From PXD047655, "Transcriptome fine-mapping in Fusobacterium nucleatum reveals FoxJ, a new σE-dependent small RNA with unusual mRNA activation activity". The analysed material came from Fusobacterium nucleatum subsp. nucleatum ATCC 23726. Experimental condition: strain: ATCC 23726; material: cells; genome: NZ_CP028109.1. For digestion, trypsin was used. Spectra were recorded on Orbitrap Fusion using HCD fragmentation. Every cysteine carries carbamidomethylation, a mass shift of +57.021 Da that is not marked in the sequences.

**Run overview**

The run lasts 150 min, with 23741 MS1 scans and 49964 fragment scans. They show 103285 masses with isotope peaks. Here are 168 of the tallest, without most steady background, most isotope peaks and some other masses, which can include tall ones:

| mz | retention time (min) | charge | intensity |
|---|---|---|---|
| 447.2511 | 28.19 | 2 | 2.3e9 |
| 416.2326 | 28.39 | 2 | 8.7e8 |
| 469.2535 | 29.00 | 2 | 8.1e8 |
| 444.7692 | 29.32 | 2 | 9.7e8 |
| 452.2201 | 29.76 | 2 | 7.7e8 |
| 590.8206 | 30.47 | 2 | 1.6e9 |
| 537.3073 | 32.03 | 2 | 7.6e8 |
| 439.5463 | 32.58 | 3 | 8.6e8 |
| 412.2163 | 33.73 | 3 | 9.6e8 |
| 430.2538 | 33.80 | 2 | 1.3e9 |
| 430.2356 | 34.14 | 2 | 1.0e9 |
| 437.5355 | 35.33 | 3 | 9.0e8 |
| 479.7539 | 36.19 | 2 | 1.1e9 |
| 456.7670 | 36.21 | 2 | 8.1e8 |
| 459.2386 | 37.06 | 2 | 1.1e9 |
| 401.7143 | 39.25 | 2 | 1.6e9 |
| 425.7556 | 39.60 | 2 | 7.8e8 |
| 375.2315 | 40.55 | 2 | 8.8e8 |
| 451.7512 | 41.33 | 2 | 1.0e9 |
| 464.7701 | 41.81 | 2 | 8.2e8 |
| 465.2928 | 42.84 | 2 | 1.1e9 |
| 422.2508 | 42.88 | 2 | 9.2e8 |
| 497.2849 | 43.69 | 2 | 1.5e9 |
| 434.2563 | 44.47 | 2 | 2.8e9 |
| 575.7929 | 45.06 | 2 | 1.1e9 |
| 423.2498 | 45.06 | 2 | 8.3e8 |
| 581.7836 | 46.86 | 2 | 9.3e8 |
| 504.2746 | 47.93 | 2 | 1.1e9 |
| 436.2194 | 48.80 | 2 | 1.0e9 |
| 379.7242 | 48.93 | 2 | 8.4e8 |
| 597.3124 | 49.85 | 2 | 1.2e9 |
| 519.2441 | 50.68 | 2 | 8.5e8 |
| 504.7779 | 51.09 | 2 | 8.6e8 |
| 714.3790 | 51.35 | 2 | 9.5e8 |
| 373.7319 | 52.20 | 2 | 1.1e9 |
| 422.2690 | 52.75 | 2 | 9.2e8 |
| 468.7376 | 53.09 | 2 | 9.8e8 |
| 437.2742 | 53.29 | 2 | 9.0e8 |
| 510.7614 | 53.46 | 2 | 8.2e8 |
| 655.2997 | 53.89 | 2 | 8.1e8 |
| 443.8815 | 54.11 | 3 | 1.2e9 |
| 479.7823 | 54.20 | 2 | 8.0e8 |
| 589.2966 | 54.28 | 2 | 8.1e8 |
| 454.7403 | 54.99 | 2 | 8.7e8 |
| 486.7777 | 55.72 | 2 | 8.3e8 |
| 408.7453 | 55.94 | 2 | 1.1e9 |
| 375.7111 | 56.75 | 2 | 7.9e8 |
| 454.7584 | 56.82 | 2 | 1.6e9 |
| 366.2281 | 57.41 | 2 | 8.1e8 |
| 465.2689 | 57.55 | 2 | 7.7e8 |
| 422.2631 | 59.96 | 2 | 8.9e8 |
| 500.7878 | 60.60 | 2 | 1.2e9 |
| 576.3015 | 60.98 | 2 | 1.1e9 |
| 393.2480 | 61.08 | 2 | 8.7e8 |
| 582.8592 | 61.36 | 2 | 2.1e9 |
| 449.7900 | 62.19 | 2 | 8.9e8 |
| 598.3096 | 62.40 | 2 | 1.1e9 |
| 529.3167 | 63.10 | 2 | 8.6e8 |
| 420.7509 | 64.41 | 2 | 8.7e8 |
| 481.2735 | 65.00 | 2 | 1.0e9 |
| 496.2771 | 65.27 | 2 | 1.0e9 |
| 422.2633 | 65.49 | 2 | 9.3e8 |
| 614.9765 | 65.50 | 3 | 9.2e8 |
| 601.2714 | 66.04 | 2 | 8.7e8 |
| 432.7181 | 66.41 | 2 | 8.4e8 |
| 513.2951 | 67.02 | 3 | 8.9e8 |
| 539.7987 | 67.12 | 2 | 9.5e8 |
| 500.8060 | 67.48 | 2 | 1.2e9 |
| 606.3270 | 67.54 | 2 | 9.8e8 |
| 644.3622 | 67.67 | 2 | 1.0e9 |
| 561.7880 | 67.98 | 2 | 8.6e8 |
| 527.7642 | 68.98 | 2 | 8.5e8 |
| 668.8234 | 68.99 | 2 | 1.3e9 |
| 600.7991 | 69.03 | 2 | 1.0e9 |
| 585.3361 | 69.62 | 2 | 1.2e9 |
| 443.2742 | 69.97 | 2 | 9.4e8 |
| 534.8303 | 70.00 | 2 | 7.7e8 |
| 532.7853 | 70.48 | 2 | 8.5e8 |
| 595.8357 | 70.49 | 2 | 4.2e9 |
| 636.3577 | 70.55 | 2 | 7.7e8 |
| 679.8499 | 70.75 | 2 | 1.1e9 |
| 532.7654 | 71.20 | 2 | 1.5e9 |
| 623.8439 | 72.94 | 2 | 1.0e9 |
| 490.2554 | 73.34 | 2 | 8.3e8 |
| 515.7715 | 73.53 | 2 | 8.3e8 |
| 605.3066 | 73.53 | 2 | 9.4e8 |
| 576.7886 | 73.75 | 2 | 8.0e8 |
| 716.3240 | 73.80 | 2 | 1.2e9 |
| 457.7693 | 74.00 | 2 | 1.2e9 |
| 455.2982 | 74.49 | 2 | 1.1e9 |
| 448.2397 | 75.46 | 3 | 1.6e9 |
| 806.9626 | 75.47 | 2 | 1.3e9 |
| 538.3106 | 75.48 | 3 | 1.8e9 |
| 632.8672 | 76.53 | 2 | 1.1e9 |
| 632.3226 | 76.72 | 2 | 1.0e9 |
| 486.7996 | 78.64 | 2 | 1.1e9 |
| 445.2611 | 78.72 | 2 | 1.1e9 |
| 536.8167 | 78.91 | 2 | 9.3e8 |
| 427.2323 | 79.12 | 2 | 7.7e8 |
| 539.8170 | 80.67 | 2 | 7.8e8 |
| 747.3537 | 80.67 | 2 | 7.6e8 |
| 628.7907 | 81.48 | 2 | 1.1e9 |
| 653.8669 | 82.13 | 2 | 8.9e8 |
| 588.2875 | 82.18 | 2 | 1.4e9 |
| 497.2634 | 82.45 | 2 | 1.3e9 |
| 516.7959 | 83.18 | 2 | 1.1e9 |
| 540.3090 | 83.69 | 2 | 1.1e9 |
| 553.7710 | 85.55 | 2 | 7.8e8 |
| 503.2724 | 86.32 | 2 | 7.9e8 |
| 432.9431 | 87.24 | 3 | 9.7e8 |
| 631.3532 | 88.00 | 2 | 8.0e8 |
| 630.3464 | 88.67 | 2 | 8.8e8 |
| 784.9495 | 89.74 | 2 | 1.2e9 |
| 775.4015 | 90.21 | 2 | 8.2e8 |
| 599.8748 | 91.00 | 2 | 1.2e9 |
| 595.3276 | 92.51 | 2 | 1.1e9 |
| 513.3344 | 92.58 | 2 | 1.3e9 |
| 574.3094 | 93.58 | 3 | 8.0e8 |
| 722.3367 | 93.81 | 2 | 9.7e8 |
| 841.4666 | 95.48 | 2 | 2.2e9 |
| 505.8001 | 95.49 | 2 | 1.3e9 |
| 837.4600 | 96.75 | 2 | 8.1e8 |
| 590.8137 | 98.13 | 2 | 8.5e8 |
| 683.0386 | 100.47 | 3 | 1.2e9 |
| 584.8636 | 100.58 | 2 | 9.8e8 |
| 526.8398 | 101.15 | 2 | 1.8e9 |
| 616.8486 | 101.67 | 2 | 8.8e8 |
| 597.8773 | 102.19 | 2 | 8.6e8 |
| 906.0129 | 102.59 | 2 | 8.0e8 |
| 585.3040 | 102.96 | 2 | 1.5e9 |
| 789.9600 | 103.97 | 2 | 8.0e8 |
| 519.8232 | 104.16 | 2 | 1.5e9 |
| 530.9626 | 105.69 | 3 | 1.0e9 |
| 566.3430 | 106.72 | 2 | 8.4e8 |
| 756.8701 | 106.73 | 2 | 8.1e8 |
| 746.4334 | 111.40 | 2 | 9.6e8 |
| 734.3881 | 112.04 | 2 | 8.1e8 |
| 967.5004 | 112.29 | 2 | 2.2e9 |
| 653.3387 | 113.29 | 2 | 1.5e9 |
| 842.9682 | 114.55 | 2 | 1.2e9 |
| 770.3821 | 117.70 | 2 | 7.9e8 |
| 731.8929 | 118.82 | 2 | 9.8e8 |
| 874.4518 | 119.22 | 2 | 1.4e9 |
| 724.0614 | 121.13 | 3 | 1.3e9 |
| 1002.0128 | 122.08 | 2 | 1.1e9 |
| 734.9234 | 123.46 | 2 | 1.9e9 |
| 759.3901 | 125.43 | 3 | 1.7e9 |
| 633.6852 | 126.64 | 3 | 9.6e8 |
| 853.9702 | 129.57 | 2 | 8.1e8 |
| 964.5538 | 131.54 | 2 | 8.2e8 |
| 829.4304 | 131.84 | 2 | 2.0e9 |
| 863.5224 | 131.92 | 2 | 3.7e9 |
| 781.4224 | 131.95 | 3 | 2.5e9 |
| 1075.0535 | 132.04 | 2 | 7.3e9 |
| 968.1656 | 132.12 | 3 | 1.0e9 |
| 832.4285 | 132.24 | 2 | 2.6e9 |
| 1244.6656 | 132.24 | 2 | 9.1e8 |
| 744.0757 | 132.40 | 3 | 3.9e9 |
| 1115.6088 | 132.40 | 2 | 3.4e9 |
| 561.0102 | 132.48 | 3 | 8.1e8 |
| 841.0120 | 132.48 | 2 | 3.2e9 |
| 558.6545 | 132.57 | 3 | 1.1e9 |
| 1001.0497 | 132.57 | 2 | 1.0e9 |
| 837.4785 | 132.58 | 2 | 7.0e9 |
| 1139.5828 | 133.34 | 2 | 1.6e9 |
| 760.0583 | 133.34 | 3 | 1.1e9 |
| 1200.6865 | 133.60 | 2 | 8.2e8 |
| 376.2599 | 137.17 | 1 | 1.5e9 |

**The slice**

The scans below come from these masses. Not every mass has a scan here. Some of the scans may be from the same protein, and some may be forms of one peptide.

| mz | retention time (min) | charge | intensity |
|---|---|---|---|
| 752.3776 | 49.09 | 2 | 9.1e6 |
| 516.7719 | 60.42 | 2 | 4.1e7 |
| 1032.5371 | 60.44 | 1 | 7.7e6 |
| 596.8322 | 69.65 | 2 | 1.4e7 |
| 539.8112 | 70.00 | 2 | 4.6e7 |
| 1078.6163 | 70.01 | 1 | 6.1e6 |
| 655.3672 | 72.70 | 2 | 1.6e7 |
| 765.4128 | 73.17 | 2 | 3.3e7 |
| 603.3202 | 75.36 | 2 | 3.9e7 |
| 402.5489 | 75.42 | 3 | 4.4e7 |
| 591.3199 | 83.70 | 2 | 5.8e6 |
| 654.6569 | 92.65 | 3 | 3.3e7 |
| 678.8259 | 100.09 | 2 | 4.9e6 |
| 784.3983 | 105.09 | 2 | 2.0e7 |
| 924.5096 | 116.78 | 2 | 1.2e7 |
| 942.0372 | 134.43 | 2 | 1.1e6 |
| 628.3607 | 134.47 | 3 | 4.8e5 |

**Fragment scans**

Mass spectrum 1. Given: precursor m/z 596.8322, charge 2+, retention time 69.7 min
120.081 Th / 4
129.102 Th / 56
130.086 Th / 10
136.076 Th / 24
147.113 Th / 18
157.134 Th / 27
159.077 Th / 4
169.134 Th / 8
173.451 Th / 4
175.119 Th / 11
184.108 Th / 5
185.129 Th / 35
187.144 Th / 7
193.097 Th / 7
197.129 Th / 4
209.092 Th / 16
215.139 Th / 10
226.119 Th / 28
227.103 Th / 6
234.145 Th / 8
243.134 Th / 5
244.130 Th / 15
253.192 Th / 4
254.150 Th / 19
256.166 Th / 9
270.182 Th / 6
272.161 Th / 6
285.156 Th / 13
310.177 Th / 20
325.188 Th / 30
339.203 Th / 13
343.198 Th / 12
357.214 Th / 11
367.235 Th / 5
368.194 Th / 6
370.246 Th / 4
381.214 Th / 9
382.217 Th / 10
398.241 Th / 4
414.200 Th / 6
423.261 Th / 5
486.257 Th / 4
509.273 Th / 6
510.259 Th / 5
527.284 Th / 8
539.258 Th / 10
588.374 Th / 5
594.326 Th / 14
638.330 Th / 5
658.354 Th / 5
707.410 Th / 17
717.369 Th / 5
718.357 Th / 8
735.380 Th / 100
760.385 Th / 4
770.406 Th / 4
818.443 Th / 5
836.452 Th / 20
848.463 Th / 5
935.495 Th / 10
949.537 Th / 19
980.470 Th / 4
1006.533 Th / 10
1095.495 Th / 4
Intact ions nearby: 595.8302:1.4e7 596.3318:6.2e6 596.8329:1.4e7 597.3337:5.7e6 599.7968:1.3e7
Call: DKLELGNIYK (confidence 50%); or DKLEIGNIYK (confidence 50%)
These differ only by I and L, which have the same mass.
Fragment annotation, assuming the first: 129.102 (y1-H2O); 226.119 (b2-H2O); 136.076 (imm(Y)); 310.177 (y2); 836.452 (y7); 949.537 (y8); 147.113 (y1); 707.410 (y6); 244.130 (b2); 594.326 (y5); 339.203 (b3-H2O); 285.156 (internal LGN); 357.214 (b3); 130.086 (y1-NH3); 227.103 (b2-NH3); 414.200 (internal ELGN); 423.261 (y3); 818.443 (y7-H2O); 770.406 (b7); 486.257 (b4); 398.241 (internal LGNI)

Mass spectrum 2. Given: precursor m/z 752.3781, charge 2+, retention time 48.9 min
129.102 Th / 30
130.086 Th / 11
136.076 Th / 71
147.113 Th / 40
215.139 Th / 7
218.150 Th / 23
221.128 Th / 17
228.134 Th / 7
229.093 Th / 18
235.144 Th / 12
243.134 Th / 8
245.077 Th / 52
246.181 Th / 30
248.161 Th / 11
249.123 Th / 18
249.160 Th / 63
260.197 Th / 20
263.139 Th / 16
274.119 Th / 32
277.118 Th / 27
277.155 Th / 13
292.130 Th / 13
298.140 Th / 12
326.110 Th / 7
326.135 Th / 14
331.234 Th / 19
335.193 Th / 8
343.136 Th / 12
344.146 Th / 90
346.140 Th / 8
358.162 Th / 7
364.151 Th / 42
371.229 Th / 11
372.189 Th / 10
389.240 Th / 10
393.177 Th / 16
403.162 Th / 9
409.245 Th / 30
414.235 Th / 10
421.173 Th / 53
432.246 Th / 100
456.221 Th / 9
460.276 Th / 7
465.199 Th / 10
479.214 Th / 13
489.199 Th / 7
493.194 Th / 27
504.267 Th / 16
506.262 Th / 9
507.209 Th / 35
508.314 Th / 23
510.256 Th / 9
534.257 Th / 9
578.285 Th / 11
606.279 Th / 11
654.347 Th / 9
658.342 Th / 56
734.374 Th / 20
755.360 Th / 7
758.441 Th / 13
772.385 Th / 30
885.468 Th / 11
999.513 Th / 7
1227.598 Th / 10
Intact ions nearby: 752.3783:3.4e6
Call: YINNNINPEPSTK (confidence 99%)
Fragment annotation: 432.246 (y4); 136.076 (imm(Y)); 249.160 (a2); 658.342 (y6); 147.113 (y1); 772.385 (y7); 129.102 (y1-H2O); 277.155 (b2); 343.136 (internal NNN); 885.468 (y8); 130.086 (y1-NH3); 248.161 (y2); 1227.598 (y11); 414.235 (y4-H2O); 456.221 (internal INNN); 335.193 (y3); 755.360 (y7-NH3); 999.513 (y9)

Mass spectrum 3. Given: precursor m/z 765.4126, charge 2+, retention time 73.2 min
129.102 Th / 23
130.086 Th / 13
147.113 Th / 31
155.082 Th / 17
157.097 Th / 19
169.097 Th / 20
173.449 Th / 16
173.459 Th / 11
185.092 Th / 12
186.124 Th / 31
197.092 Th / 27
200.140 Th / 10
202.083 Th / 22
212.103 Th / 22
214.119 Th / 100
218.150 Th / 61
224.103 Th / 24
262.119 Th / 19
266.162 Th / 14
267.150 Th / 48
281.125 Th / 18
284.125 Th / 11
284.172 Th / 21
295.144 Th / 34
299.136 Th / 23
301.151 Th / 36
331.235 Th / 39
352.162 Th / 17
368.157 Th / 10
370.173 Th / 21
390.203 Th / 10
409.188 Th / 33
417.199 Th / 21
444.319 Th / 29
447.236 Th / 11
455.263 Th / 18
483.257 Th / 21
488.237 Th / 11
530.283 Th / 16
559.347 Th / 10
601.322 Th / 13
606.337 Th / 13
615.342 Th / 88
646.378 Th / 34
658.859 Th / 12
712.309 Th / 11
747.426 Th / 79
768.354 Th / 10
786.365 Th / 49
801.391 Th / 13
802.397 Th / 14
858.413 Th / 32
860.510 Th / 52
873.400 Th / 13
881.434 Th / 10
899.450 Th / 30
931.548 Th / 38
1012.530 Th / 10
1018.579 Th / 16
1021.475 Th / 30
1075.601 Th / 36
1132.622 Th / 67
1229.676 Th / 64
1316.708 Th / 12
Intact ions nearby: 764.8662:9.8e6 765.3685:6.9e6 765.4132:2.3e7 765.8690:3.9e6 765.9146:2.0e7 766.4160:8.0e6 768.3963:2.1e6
Call: VNSPGGSALTSDIIAK (confidence 99%)
Fragment annotation: 214.119 (b2); 615.342 (y13²⁺); 747.426 (y7); 1132.622 (y12); 1229.676 (y13); 218.150 (y2); 860.510 (y8); 331.235 (y3); 931.548 (y9); 1075.601 (y11); 301.151 (b3); 646.378 (y6); 147.113 (y1); 186.124 (a2); 444.319 (y4); 197.092 (b2-NH3); 299.136 (internal NSP); 129.102 (y1-H2O); 212.103 (internal PGG); 202.083 (internal NS); 417.199 (internal LTSD); 483.257 (internal PGGSAL); 370.173 (internal PGGSA); 157.097 (internal SP-CO); 281.125 (internal NSP-H2O); 155.082 (internal PG); 1018.579 (y10); 130.086 (y1-NH3); 606.337 (y13-H2O²⁺); 658.859 (y14²⁺); 185.092 (internal SP); 1316.708 (y14); 284.125 (b3-NH3); 559.347 (y5); 200.140 (y2-H2O)
Apparently also in the isolation window: FFNVYGPQEYHK/2 at m/z 764.86, with 284.172 (y2); 295.144 (b2); 409.188 (b3); 447.236 (y3); 801.391 (y6); 858.413 (y7); 1021.475 (y8)

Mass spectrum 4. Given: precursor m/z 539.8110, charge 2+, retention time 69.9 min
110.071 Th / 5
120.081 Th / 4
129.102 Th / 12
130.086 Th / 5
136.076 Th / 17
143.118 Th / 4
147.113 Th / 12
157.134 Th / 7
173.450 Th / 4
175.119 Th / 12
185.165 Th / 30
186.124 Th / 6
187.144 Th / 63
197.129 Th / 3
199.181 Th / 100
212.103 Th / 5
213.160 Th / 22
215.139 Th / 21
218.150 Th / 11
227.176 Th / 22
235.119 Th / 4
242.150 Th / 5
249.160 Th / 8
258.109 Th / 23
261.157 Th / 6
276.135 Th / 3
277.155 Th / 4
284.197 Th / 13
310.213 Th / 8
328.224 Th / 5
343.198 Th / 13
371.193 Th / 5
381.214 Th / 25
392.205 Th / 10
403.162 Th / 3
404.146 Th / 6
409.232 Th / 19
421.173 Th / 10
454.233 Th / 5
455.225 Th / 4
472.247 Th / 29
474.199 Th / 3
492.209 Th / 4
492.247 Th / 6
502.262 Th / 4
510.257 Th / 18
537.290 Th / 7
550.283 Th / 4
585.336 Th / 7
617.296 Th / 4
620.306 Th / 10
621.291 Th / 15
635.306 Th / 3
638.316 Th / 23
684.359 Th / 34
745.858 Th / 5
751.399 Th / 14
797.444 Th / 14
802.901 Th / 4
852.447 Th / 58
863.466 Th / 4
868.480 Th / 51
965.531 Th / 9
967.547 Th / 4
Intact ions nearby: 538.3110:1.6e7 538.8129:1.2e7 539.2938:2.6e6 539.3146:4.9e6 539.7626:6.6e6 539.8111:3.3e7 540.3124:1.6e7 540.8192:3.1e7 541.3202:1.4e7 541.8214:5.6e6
Call: IITIQEYAK (confidence 99%)
Fragment annotation: 199.181 (a2); 187.144 (internal IT-CO); 852.447 (y7); 381.214 (y3); 258.109 (internal QE); 638.316 (y5); 227.176 (b2); 215.139 (internal IT); 510.257 (y4); 136.076 (imm(Y)); 621.291 (y5-NH3); 751.399 (y6); 343.198 (internal TIQ); 147.113 (y1); 129.102 (y1-H2O); 218.150 (y2); 421.173 (internal QEY); 620.306 (y5-H2O); 965.531 (y8); 310.213 (b3-H2O); 492.247 (y4-H2O); 371.193 (internal IQE); 242.150 (internal IQ); 130.086 (y1-NH3); 328.224 (b3); 492.209 (internal QEYA); 197.129 (internal IT-H2O); 403.162 (internal QEY-H2O)

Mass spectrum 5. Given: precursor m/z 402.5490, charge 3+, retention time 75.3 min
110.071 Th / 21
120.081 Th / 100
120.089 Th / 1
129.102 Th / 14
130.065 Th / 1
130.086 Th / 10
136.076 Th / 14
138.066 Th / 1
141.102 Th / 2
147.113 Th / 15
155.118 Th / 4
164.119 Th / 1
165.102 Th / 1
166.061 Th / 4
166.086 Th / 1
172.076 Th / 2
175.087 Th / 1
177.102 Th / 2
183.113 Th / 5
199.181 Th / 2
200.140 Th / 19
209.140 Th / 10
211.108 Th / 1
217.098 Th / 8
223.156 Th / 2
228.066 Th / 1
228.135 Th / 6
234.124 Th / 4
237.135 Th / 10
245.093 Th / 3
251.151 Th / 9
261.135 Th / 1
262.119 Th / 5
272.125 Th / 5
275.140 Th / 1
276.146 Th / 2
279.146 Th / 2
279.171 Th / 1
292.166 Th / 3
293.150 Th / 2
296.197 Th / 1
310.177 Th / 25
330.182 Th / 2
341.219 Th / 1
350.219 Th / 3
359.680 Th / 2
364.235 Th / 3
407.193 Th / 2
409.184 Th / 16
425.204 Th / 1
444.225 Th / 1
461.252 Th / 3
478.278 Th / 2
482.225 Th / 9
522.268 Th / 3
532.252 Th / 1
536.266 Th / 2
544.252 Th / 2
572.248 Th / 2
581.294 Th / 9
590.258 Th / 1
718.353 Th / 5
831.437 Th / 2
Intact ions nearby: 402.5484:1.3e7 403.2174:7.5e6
Call: FNIIHVGDYK (confidence 99%)
Fragment annotation: 120.081 (imm(F)); 310.177 (y2); 110.071 (imm(H)); 200.140 (internal NI-CO); 409.184 (internal HVGD); 147.113 (y1); 129.102 (y1-H2O); 136.076 (imm(Y)); 209.140 (internal HV-CO); 130.086 (y1-NH3); 237.135 (internal HV); 251.151 (internal IH); 581.294 (y5); 482.225 (y4); 228.135 (internal NI); 718.353 (y6); 262.119 (b2); 272.125 (internal VGD); 234.124 (a2); 350.219 (internal IHV); 364.235 (internal IIH); 292.166 (y2-H2O); 245.093 (b2-NH3); 407.193 (y3-H2O); 359.680 (y6²⁺); 223.156 (internal IH-CO); 478.278 (internal NIIH); 831.437 (y7); 293.150 (y2-NH3); 425.204 (y3); 341.219 (internal NII)

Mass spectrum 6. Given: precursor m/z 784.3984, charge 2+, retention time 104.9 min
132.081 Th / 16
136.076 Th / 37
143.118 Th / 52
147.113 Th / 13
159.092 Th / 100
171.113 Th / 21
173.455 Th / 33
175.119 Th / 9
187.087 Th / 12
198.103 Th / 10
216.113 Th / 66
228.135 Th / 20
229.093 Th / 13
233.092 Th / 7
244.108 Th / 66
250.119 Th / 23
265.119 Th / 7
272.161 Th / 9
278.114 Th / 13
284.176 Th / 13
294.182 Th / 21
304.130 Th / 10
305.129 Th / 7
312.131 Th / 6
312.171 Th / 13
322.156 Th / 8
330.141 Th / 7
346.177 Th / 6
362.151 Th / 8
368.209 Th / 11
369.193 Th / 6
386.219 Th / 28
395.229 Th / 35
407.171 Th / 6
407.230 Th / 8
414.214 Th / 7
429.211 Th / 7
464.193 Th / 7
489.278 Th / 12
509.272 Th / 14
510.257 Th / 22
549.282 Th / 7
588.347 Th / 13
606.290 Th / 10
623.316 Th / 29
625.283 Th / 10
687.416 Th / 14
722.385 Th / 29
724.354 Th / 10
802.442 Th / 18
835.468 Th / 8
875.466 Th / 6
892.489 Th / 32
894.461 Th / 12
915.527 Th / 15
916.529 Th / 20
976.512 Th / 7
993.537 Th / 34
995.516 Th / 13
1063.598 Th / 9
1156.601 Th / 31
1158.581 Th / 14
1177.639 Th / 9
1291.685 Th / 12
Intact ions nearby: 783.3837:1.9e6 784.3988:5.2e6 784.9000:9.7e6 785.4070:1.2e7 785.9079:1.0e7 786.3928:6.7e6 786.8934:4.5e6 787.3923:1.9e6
Call: NYNNFLDVVSLNR (confidence 90%)
Fragment annotation: 136.076 (imm(Y)); 250.119 (a2); 802.442 (y7); 915.527 (y8); 687.416 (y6); 588.347 (y5); 278.114 (b2); 489.278 (y4); 175.119 (y1)

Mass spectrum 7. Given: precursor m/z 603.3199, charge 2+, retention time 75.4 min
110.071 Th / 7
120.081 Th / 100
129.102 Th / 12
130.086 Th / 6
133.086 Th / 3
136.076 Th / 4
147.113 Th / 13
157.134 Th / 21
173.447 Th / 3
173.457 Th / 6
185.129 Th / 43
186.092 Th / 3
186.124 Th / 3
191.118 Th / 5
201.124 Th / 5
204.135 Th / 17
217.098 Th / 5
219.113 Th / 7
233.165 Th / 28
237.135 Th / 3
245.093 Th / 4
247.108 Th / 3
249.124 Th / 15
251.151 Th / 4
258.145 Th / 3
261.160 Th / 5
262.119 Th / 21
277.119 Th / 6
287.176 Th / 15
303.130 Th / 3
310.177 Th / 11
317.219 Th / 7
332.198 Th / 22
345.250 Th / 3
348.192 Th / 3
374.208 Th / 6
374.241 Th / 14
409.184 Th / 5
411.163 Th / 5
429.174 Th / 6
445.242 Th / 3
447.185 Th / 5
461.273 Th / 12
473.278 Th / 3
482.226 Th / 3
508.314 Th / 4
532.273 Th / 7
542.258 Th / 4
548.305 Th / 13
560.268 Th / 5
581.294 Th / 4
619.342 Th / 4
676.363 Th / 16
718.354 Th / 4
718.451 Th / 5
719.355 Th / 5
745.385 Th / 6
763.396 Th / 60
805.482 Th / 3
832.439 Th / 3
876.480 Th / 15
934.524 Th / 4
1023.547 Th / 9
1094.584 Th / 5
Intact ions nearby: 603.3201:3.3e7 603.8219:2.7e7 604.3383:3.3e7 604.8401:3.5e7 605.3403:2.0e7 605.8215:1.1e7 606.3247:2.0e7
Same neutral mass as scan 5, in a different charge state and at about the same time. The peaks in common include that scan's b2, y1, y2, y4, y5 and y6.
Call: FNIIHVGDYK (confidence 99%)
Fragment annotation: 120.081 (imm(F)); 262.119 (b2); 147.113 (y1); 129.102 (y1-H2O); 310.177 (y2); 110.071 (imm(H)); 130.086 (y1-NH3); 409.184 (internal HVGD); 136.076 (imm(Y)); 245.093 (b2-NH3); 581.294 (y5); 718.354 (y6); 482.226 (y4)

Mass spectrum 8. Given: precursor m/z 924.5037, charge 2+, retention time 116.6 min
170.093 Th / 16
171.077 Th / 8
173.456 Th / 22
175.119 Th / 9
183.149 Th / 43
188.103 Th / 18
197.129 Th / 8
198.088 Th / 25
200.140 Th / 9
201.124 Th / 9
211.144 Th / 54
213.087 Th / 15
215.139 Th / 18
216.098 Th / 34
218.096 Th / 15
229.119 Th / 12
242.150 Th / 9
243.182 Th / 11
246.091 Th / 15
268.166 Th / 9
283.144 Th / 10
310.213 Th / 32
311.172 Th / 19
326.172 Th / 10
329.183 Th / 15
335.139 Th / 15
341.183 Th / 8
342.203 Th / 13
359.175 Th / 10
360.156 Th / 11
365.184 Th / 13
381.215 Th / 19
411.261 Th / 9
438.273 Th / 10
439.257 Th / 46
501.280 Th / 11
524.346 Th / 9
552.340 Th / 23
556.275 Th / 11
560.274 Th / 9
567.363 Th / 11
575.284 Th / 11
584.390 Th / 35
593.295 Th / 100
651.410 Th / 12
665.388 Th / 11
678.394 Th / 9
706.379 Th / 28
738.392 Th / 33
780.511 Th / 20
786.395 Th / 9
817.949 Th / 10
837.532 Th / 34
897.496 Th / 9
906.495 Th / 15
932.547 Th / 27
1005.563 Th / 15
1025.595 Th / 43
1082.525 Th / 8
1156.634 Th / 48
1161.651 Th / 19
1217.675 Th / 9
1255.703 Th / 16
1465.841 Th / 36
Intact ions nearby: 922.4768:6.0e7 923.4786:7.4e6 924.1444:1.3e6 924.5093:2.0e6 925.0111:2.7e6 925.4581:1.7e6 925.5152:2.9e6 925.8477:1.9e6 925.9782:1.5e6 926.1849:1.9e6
Call: NTITGSIGVVSILPDFSK (confidence 90%)
Fragment annotation: 593.295 (y5); 439.257 (internal ILPD); 216.098 (b2); 706.379 (y6); 198.088 (b2-H2O); 311.172 (b3-H2O); 381.215 (y3); 1161.651 (y11); 188.103 (a2); 906.495 (y8); 1005.563 (y9); 329.183 (b3); 360.156 (internal PDF); 556.275 (b6-H2O); 575.284 (y5-H2O); 326.172 (internal LPD); 411.261 (internal SILP)

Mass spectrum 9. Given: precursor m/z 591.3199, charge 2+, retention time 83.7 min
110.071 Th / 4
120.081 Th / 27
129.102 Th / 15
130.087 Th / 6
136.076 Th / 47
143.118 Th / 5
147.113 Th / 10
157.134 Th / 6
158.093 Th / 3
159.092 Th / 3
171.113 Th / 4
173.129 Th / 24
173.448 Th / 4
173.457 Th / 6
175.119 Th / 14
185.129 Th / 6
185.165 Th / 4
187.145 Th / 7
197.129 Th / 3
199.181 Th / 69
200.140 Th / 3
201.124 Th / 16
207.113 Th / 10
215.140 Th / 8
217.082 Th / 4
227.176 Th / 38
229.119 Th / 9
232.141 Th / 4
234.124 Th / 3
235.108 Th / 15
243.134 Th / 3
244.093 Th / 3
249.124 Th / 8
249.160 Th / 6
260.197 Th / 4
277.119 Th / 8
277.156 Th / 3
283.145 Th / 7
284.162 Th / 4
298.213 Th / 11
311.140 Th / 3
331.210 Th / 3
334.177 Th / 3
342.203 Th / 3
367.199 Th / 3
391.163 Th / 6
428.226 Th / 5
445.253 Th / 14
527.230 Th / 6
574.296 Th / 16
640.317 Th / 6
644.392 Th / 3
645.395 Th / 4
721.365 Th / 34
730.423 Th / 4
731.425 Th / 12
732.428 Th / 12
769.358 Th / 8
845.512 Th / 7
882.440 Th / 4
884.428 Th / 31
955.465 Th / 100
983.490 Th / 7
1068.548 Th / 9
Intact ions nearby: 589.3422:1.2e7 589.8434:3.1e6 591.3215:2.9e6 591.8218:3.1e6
Call: IIAYFENVGR (confidence 99%)
Fragment annotation: 955.465 (y8); 199.181 (a2); 136.076 (imm(Y)); 227.176 (b2); 721.365 (y6); 884.428 (y7); 120.081 (imm(F)); 574.296 (y5); 235.108 (internal AY); 445.253 (y4); 175.119 (y1); 298.213 (b3); 207.113 (internal AY-CO); 1068.548 (y9); 249.124 (internal FE-CO); 277.119 (internal FE); 283.145 (internal YF-CO); 185.129 (internal IA); 391.163 (internal FEN); 157.134 (internal IA-CO); 428.226 (y4-NH3); 232.141 (y2); 311.140 (internal YF); 158.093 (y1-NH3); 331.210 (y3); 244.093 (internal EN)

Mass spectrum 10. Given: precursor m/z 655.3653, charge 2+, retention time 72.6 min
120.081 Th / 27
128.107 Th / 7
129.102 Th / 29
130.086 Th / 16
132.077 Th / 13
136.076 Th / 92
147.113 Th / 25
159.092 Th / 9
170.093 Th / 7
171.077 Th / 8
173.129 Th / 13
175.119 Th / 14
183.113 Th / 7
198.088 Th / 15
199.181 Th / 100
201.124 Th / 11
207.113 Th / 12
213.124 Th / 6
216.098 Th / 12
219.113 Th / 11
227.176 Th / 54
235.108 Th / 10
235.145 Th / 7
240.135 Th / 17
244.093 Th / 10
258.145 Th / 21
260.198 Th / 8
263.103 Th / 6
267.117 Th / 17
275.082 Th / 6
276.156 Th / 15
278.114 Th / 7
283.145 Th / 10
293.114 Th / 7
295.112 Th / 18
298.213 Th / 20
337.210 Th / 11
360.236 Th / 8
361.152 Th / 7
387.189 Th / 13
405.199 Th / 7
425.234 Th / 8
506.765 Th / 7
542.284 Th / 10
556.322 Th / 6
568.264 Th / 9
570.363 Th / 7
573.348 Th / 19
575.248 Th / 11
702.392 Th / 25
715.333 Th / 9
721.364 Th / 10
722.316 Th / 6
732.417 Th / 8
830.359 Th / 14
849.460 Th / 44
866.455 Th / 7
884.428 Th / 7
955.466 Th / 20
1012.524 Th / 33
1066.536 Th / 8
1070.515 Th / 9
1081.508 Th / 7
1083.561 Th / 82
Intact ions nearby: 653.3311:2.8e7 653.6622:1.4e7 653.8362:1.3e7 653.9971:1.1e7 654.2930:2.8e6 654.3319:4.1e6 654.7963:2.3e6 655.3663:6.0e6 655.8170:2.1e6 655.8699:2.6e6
Compared with scan 9, this peptide measures about 128.09 Da heavier. The peaks in common include that scan's b2 and b3. Shifted by that mass: scan 9's y2 to 360.236 (y3 here), y4 to 573.348 (y5 here), y5 to 702.392 (y6 here), y6 to 849.460 (y7 here), y7 to 1012.524 (y8 here).
Call: IIAYFENVGRK (confidence 99%)
Fragment annotation: 199.181 (a2); 136.076 (imm(Y)); 1083.561 (y9); 227.176 (b2); 849.460 (y7); 1012.524 (y8); 129.102 (y1-H2O); 120.081 (imm(F)); 702.392 (y6); 147.113 (y1); 298.213 (b3); 573.348 (y5); 130.086 (y1-NH3); 207.113 (internal AY-CO); 235.108 (internal AY); 244.093 (internal EN); 542.284 (y9²⁺); 1066.536 (y9-NH3); 425.234 (y7²⁺); 360.236 (y3); 506.765 (y8²⁺); 556.322 (y5-NH3)
Apparently also in the isolation window: QSYVDFYEEK/2 at m/z 654.29, with 216.098 (b2); 276.156 (y2); 405.199 (y3); 568.264 (y4); 715.333 (y5); 830.359 (y6)

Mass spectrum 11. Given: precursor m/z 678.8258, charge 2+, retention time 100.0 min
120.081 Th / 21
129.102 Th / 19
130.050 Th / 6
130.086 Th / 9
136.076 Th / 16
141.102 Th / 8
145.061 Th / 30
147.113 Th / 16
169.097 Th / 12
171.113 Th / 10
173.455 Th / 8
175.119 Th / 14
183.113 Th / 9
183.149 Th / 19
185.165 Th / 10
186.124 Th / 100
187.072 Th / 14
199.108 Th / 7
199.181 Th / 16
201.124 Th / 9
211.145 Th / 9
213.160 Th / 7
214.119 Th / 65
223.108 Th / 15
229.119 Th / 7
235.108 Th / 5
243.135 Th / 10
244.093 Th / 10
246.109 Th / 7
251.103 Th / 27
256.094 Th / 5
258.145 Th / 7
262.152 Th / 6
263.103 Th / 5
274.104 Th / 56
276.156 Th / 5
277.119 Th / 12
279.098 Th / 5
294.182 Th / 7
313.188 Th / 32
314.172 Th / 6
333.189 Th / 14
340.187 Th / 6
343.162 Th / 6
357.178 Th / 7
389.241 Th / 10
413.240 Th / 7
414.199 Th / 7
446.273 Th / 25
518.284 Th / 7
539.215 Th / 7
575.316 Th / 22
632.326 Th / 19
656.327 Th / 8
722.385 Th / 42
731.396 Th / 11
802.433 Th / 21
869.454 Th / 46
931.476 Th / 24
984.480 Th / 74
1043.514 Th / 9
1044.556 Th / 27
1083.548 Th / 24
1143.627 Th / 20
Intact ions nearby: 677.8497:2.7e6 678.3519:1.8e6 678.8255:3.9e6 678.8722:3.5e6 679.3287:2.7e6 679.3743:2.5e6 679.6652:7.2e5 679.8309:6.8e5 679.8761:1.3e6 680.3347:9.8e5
Call: SGEVDFFEIASR (confidence 99%)
Fragment annotation: 984.480 (y8); 274.104 (b3); 869.454 (y7); 722.385 (y6); 145.061 (b2); 446.273 (y4); 1083.548 (y9); 575.316 (y5); 120.081 (imm(F)); 175.119 (y1); 333.189 (y3); 539.215 (internal DFFE); 246.109 (a3); 262.152 (y2); 314.172 (internal EIA); 256.094 (b3-H2O)

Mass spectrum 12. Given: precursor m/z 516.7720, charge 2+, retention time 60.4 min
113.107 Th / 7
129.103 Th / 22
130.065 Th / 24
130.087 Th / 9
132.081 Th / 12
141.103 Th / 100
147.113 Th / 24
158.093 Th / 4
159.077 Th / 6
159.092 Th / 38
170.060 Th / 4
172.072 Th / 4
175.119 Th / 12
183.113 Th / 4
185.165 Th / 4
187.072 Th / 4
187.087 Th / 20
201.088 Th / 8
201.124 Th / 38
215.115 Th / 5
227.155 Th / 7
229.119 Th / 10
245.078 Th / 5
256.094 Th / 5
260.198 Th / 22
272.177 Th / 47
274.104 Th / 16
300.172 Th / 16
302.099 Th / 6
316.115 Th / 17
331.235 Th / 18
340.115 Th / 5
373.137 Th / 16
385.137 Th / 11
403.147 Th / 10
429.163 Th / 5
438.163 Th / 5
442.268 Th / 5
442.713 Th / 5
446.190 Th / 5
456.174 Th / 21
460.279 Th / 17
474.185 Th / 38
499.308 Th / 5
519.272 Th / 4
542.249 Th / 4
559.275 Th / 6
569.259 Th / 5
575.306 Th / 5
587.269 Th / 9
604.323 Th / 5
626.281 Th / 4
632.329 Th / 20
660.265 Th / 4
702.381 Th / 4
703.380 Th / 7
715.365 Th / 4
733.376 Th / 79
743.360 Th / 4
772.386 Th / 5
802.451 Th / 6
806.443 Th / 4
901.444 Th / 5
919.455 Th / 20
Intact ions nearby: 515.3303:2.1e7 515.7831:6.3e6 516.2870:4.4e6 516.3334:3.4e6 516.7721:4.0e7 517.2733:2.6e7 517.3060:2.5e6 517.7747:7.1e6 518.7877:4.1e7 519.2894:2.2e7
Call: IWTGDEAIK (confidence 99%)
Fragment annotation: 733.376 (y7); 272.177 (a2); 159.092 (imm(W)); 147.113 (y1); 260.198 (y2); 129.103 (y1-H2O); 919.455 (y8); 632.329 (y6); 331.235 (y3); 460.279 (y4); 316.115 (internal DEA); 373.137 (internal GDEA); 300.172 (b2); 274.104 (internal TGD); 403.147 (internal TGDE); 130.087 (y1-NH3); 302.099 (internal GDE); 901.444 (y8-H2O); 442.268 (y4-H2O); 575.306 (y5); 256.094 (internal TGD-H2O); 715.365 (y7-H2O)

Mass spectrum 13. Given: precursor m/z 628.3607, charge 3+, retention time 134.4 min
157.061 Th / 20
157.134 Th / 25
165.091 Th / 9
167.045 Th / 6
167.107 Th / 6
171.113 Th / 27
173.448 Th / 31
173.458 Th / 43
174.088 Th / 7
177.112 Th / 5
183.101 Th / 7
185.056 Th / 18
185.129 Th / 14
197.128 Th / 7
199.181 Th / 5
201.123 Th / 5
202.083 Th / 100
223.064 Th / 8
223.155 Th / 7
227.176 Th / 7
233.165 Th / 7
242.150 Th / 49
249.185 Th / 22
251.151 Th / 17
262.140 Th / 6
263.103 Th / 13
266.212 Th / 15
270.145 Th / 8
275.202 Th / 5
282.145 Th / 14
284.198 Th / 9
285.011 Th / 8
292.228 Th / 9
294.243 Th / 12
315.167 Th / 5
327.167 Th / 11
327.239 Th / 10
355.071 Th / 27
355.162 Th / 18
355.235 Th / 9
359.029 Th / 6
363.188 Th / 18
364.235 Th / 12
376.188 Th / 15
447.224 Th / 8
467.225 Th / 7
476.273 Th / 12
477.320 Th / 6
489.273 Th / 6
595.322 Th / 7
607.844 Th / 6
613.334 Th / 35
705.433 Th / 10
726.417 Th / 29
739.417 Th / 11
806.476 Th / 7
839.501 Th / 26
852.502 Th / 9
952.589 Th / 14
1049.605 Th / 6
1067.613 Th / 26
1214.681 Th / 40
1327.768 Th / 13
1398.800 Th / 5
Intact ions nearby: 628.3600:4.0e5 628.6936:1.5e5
Call: SNLGLAIFDIILHLTDK (confidence 98%)
Fragment annotation: 202.083 (b2); 242.150 (internal GLA); 1214.681 (y10); 613.334 (y5); 726.417 (y6); 171.113 (internal LG); 1067.613 (y9); 839.501 (y7); 157.134 (internal LA-CO); 355.162 (b4-NH3); 185.056 (b2-NH3); 363.188 (y3); 251.151 (internal LH); 376.188 (internal IFD); 952.589 (y8); 185.129 (internal LA); 263.103 (internal FD); 1327.768 (y11); 364.235 (internal ILH); 476.273 (y4); 355.235 (internal LGLA); 284.198 (internal LGL); 447.224 (internal AIFD); 595.322 (y5-H2O); 227.176 (internal II); 174.088 (a2); 223.155 (internal LH-CO); 467.225 (internal HLTD); 477.320 (internal IILH); 607.844 (y10²⁺); 1049.605 (y9-H2O); 489.273 (internal IFDI); 262.140 (y2); 315.167 (b3); 199.181 (internal II-CO); 1398.800 (y12)

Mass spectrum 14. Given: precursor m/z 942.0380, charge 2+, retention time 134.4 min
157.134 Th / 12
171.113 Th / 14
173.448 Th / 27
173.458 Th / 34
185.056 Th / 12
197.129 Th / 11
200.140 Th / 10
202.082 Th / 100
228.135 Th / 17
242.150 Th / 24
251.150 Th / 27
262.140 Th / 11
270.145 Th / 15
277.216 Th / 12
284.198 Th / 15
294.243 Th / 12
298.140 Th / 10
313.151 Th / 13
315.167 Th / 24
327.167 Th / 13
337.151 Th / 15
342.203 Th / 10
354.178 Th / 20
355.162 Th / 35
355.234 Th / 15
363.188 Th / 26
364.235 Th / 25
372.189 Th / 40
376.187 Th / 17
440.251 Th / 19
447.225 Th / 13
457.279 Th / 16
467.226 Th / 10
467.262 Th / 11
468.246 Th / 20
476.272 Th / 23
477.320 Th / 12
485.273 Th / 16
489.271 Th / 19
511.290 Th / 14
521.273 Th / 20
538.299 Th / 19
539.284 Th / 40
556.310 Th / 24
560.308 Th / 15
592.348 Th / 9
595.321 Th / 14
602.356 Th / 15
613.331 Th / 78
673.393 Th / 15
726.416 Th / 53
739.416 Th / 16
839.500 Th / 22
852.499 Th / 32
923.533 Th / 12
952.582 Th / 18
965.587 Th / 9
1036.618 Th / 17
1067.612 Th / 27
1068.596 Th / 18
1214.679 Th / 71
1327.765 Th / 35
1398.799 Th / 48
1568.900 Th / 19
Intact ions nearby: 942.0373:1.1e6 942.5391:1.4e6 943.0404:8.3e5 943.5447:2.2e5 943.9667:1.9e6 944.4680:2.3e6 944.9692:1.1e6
Same neutral mass as scan 13, in a different charge state and at about the same time. The peaks in common include that scan's y5, y6, y7, y8, y9, y10, y11 and y12.
Call: SNLGLAIFDIILHLTDK (confidence 99%)
Fragment annotation: 202.082 (b2); 613.331 (y5); 1214.679 (y10); 726.416 (y6); 1398.799 (y12); 372.189 (b4); 539.284 (b6-NH3); 355.162 (b4-NH3); 1327.765 (y11); 1067.612 (y9); 251.150 (internal LH); 363.188 (y3); 364.235 (internal ILH); 242.150 (internal GLA); 315.167 (b3); 556.310 (b6); 476.272 (y4); 839.500 (y7); 354.178 (b4-H2O); 468.246 (b5-NH3); 1568.900 (y14); 489.271 (internal IFDI); 538.299 (b6-H2O); 952.582 (y8); 376.187 (internal IFD); 228.135 (internal NL); 457.279 (a5); 485.273 (b5); 284.198 (internal LGL); 355.234 (internal LGLA); 171.113 (internal LG); 595.321 (y5-H2O); 447.225 (internal AIFD); 185.056 (b2-NH3); 477.320 (internal IILH); 262.140 (y2); 467.262 (b5-H2O); 200.140 (internal NL-CO); 342.203 (internal DII); 467.226 (internal HLTD); 298.140 (b3-NH3)

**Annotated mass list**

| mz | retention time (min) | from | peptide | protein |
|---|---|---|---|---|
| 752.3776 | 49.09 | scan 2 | YINNNINPEPSTK | Putative phage tail component domain protein (D5RDQ1) |
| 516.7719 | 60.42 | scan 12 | IWTGDEAIK | sppA |
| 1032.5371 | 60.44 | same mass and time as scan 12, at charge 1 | IWTGDEAIK | sppA |
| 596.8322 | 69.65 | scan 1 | DKLELGNIYK (I or L uncertain) | sppA |
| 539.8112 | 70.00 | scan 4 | IITIQEYAK | sppA |
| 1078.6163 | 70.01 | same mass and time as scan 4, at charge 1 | IITIQEYAK | sppA |
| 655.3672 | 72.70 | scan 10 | IIAYFENVGRK | sppA |
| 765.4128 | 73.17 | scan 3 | VNSPGGSALTSDIIAK | sppA |
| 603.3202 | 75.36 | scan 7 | FNIIHVGDYK | sppA |
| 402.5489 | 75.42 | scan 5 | FNIIHVGDYK | sppA |
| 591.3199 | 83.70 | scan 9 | IIAYFENVGR | sppA |
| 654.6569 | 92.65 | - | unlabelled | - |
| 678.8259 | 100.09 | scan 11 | SGEVDFFEIASR | Putative phage tail component domain protein (D5RDQ1) |
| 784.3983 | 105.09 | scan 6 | NYNNFLDVVSLNR | sppA |
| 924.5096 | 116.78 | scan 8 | NTITGSIGVVSILPDFSK | sppA |
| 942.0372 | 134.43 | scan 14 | SNLGLAIFDIILHLTDK | Putative phage tail component domain protein (D5RDQ1) |
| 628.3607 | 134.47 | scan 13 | SNLGLAIFDIILHLTDK | Putative phage tail component domain protein (D5RDQ1) |

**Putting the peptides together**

- Scans 1, 3, 4, 5, 6, 7, 8, 9, 10 and 12: 9 peptides of Signal peptide peptidase SppA, 67K type (sppA, D5REW1). These scans cover residues 143-153, 197-206, 232-244, 293-301, 364-379, 417-434, 502-510 and 543-552 of its 589 residues.
- Scans 2, 11, 13 and 14: 3 peptides of Putative phage tail component domain protein (HMPREF0397_1336, D5RDQ1). These scans cover residues 53-69, 160-172 and 254-265 of its 370 residues.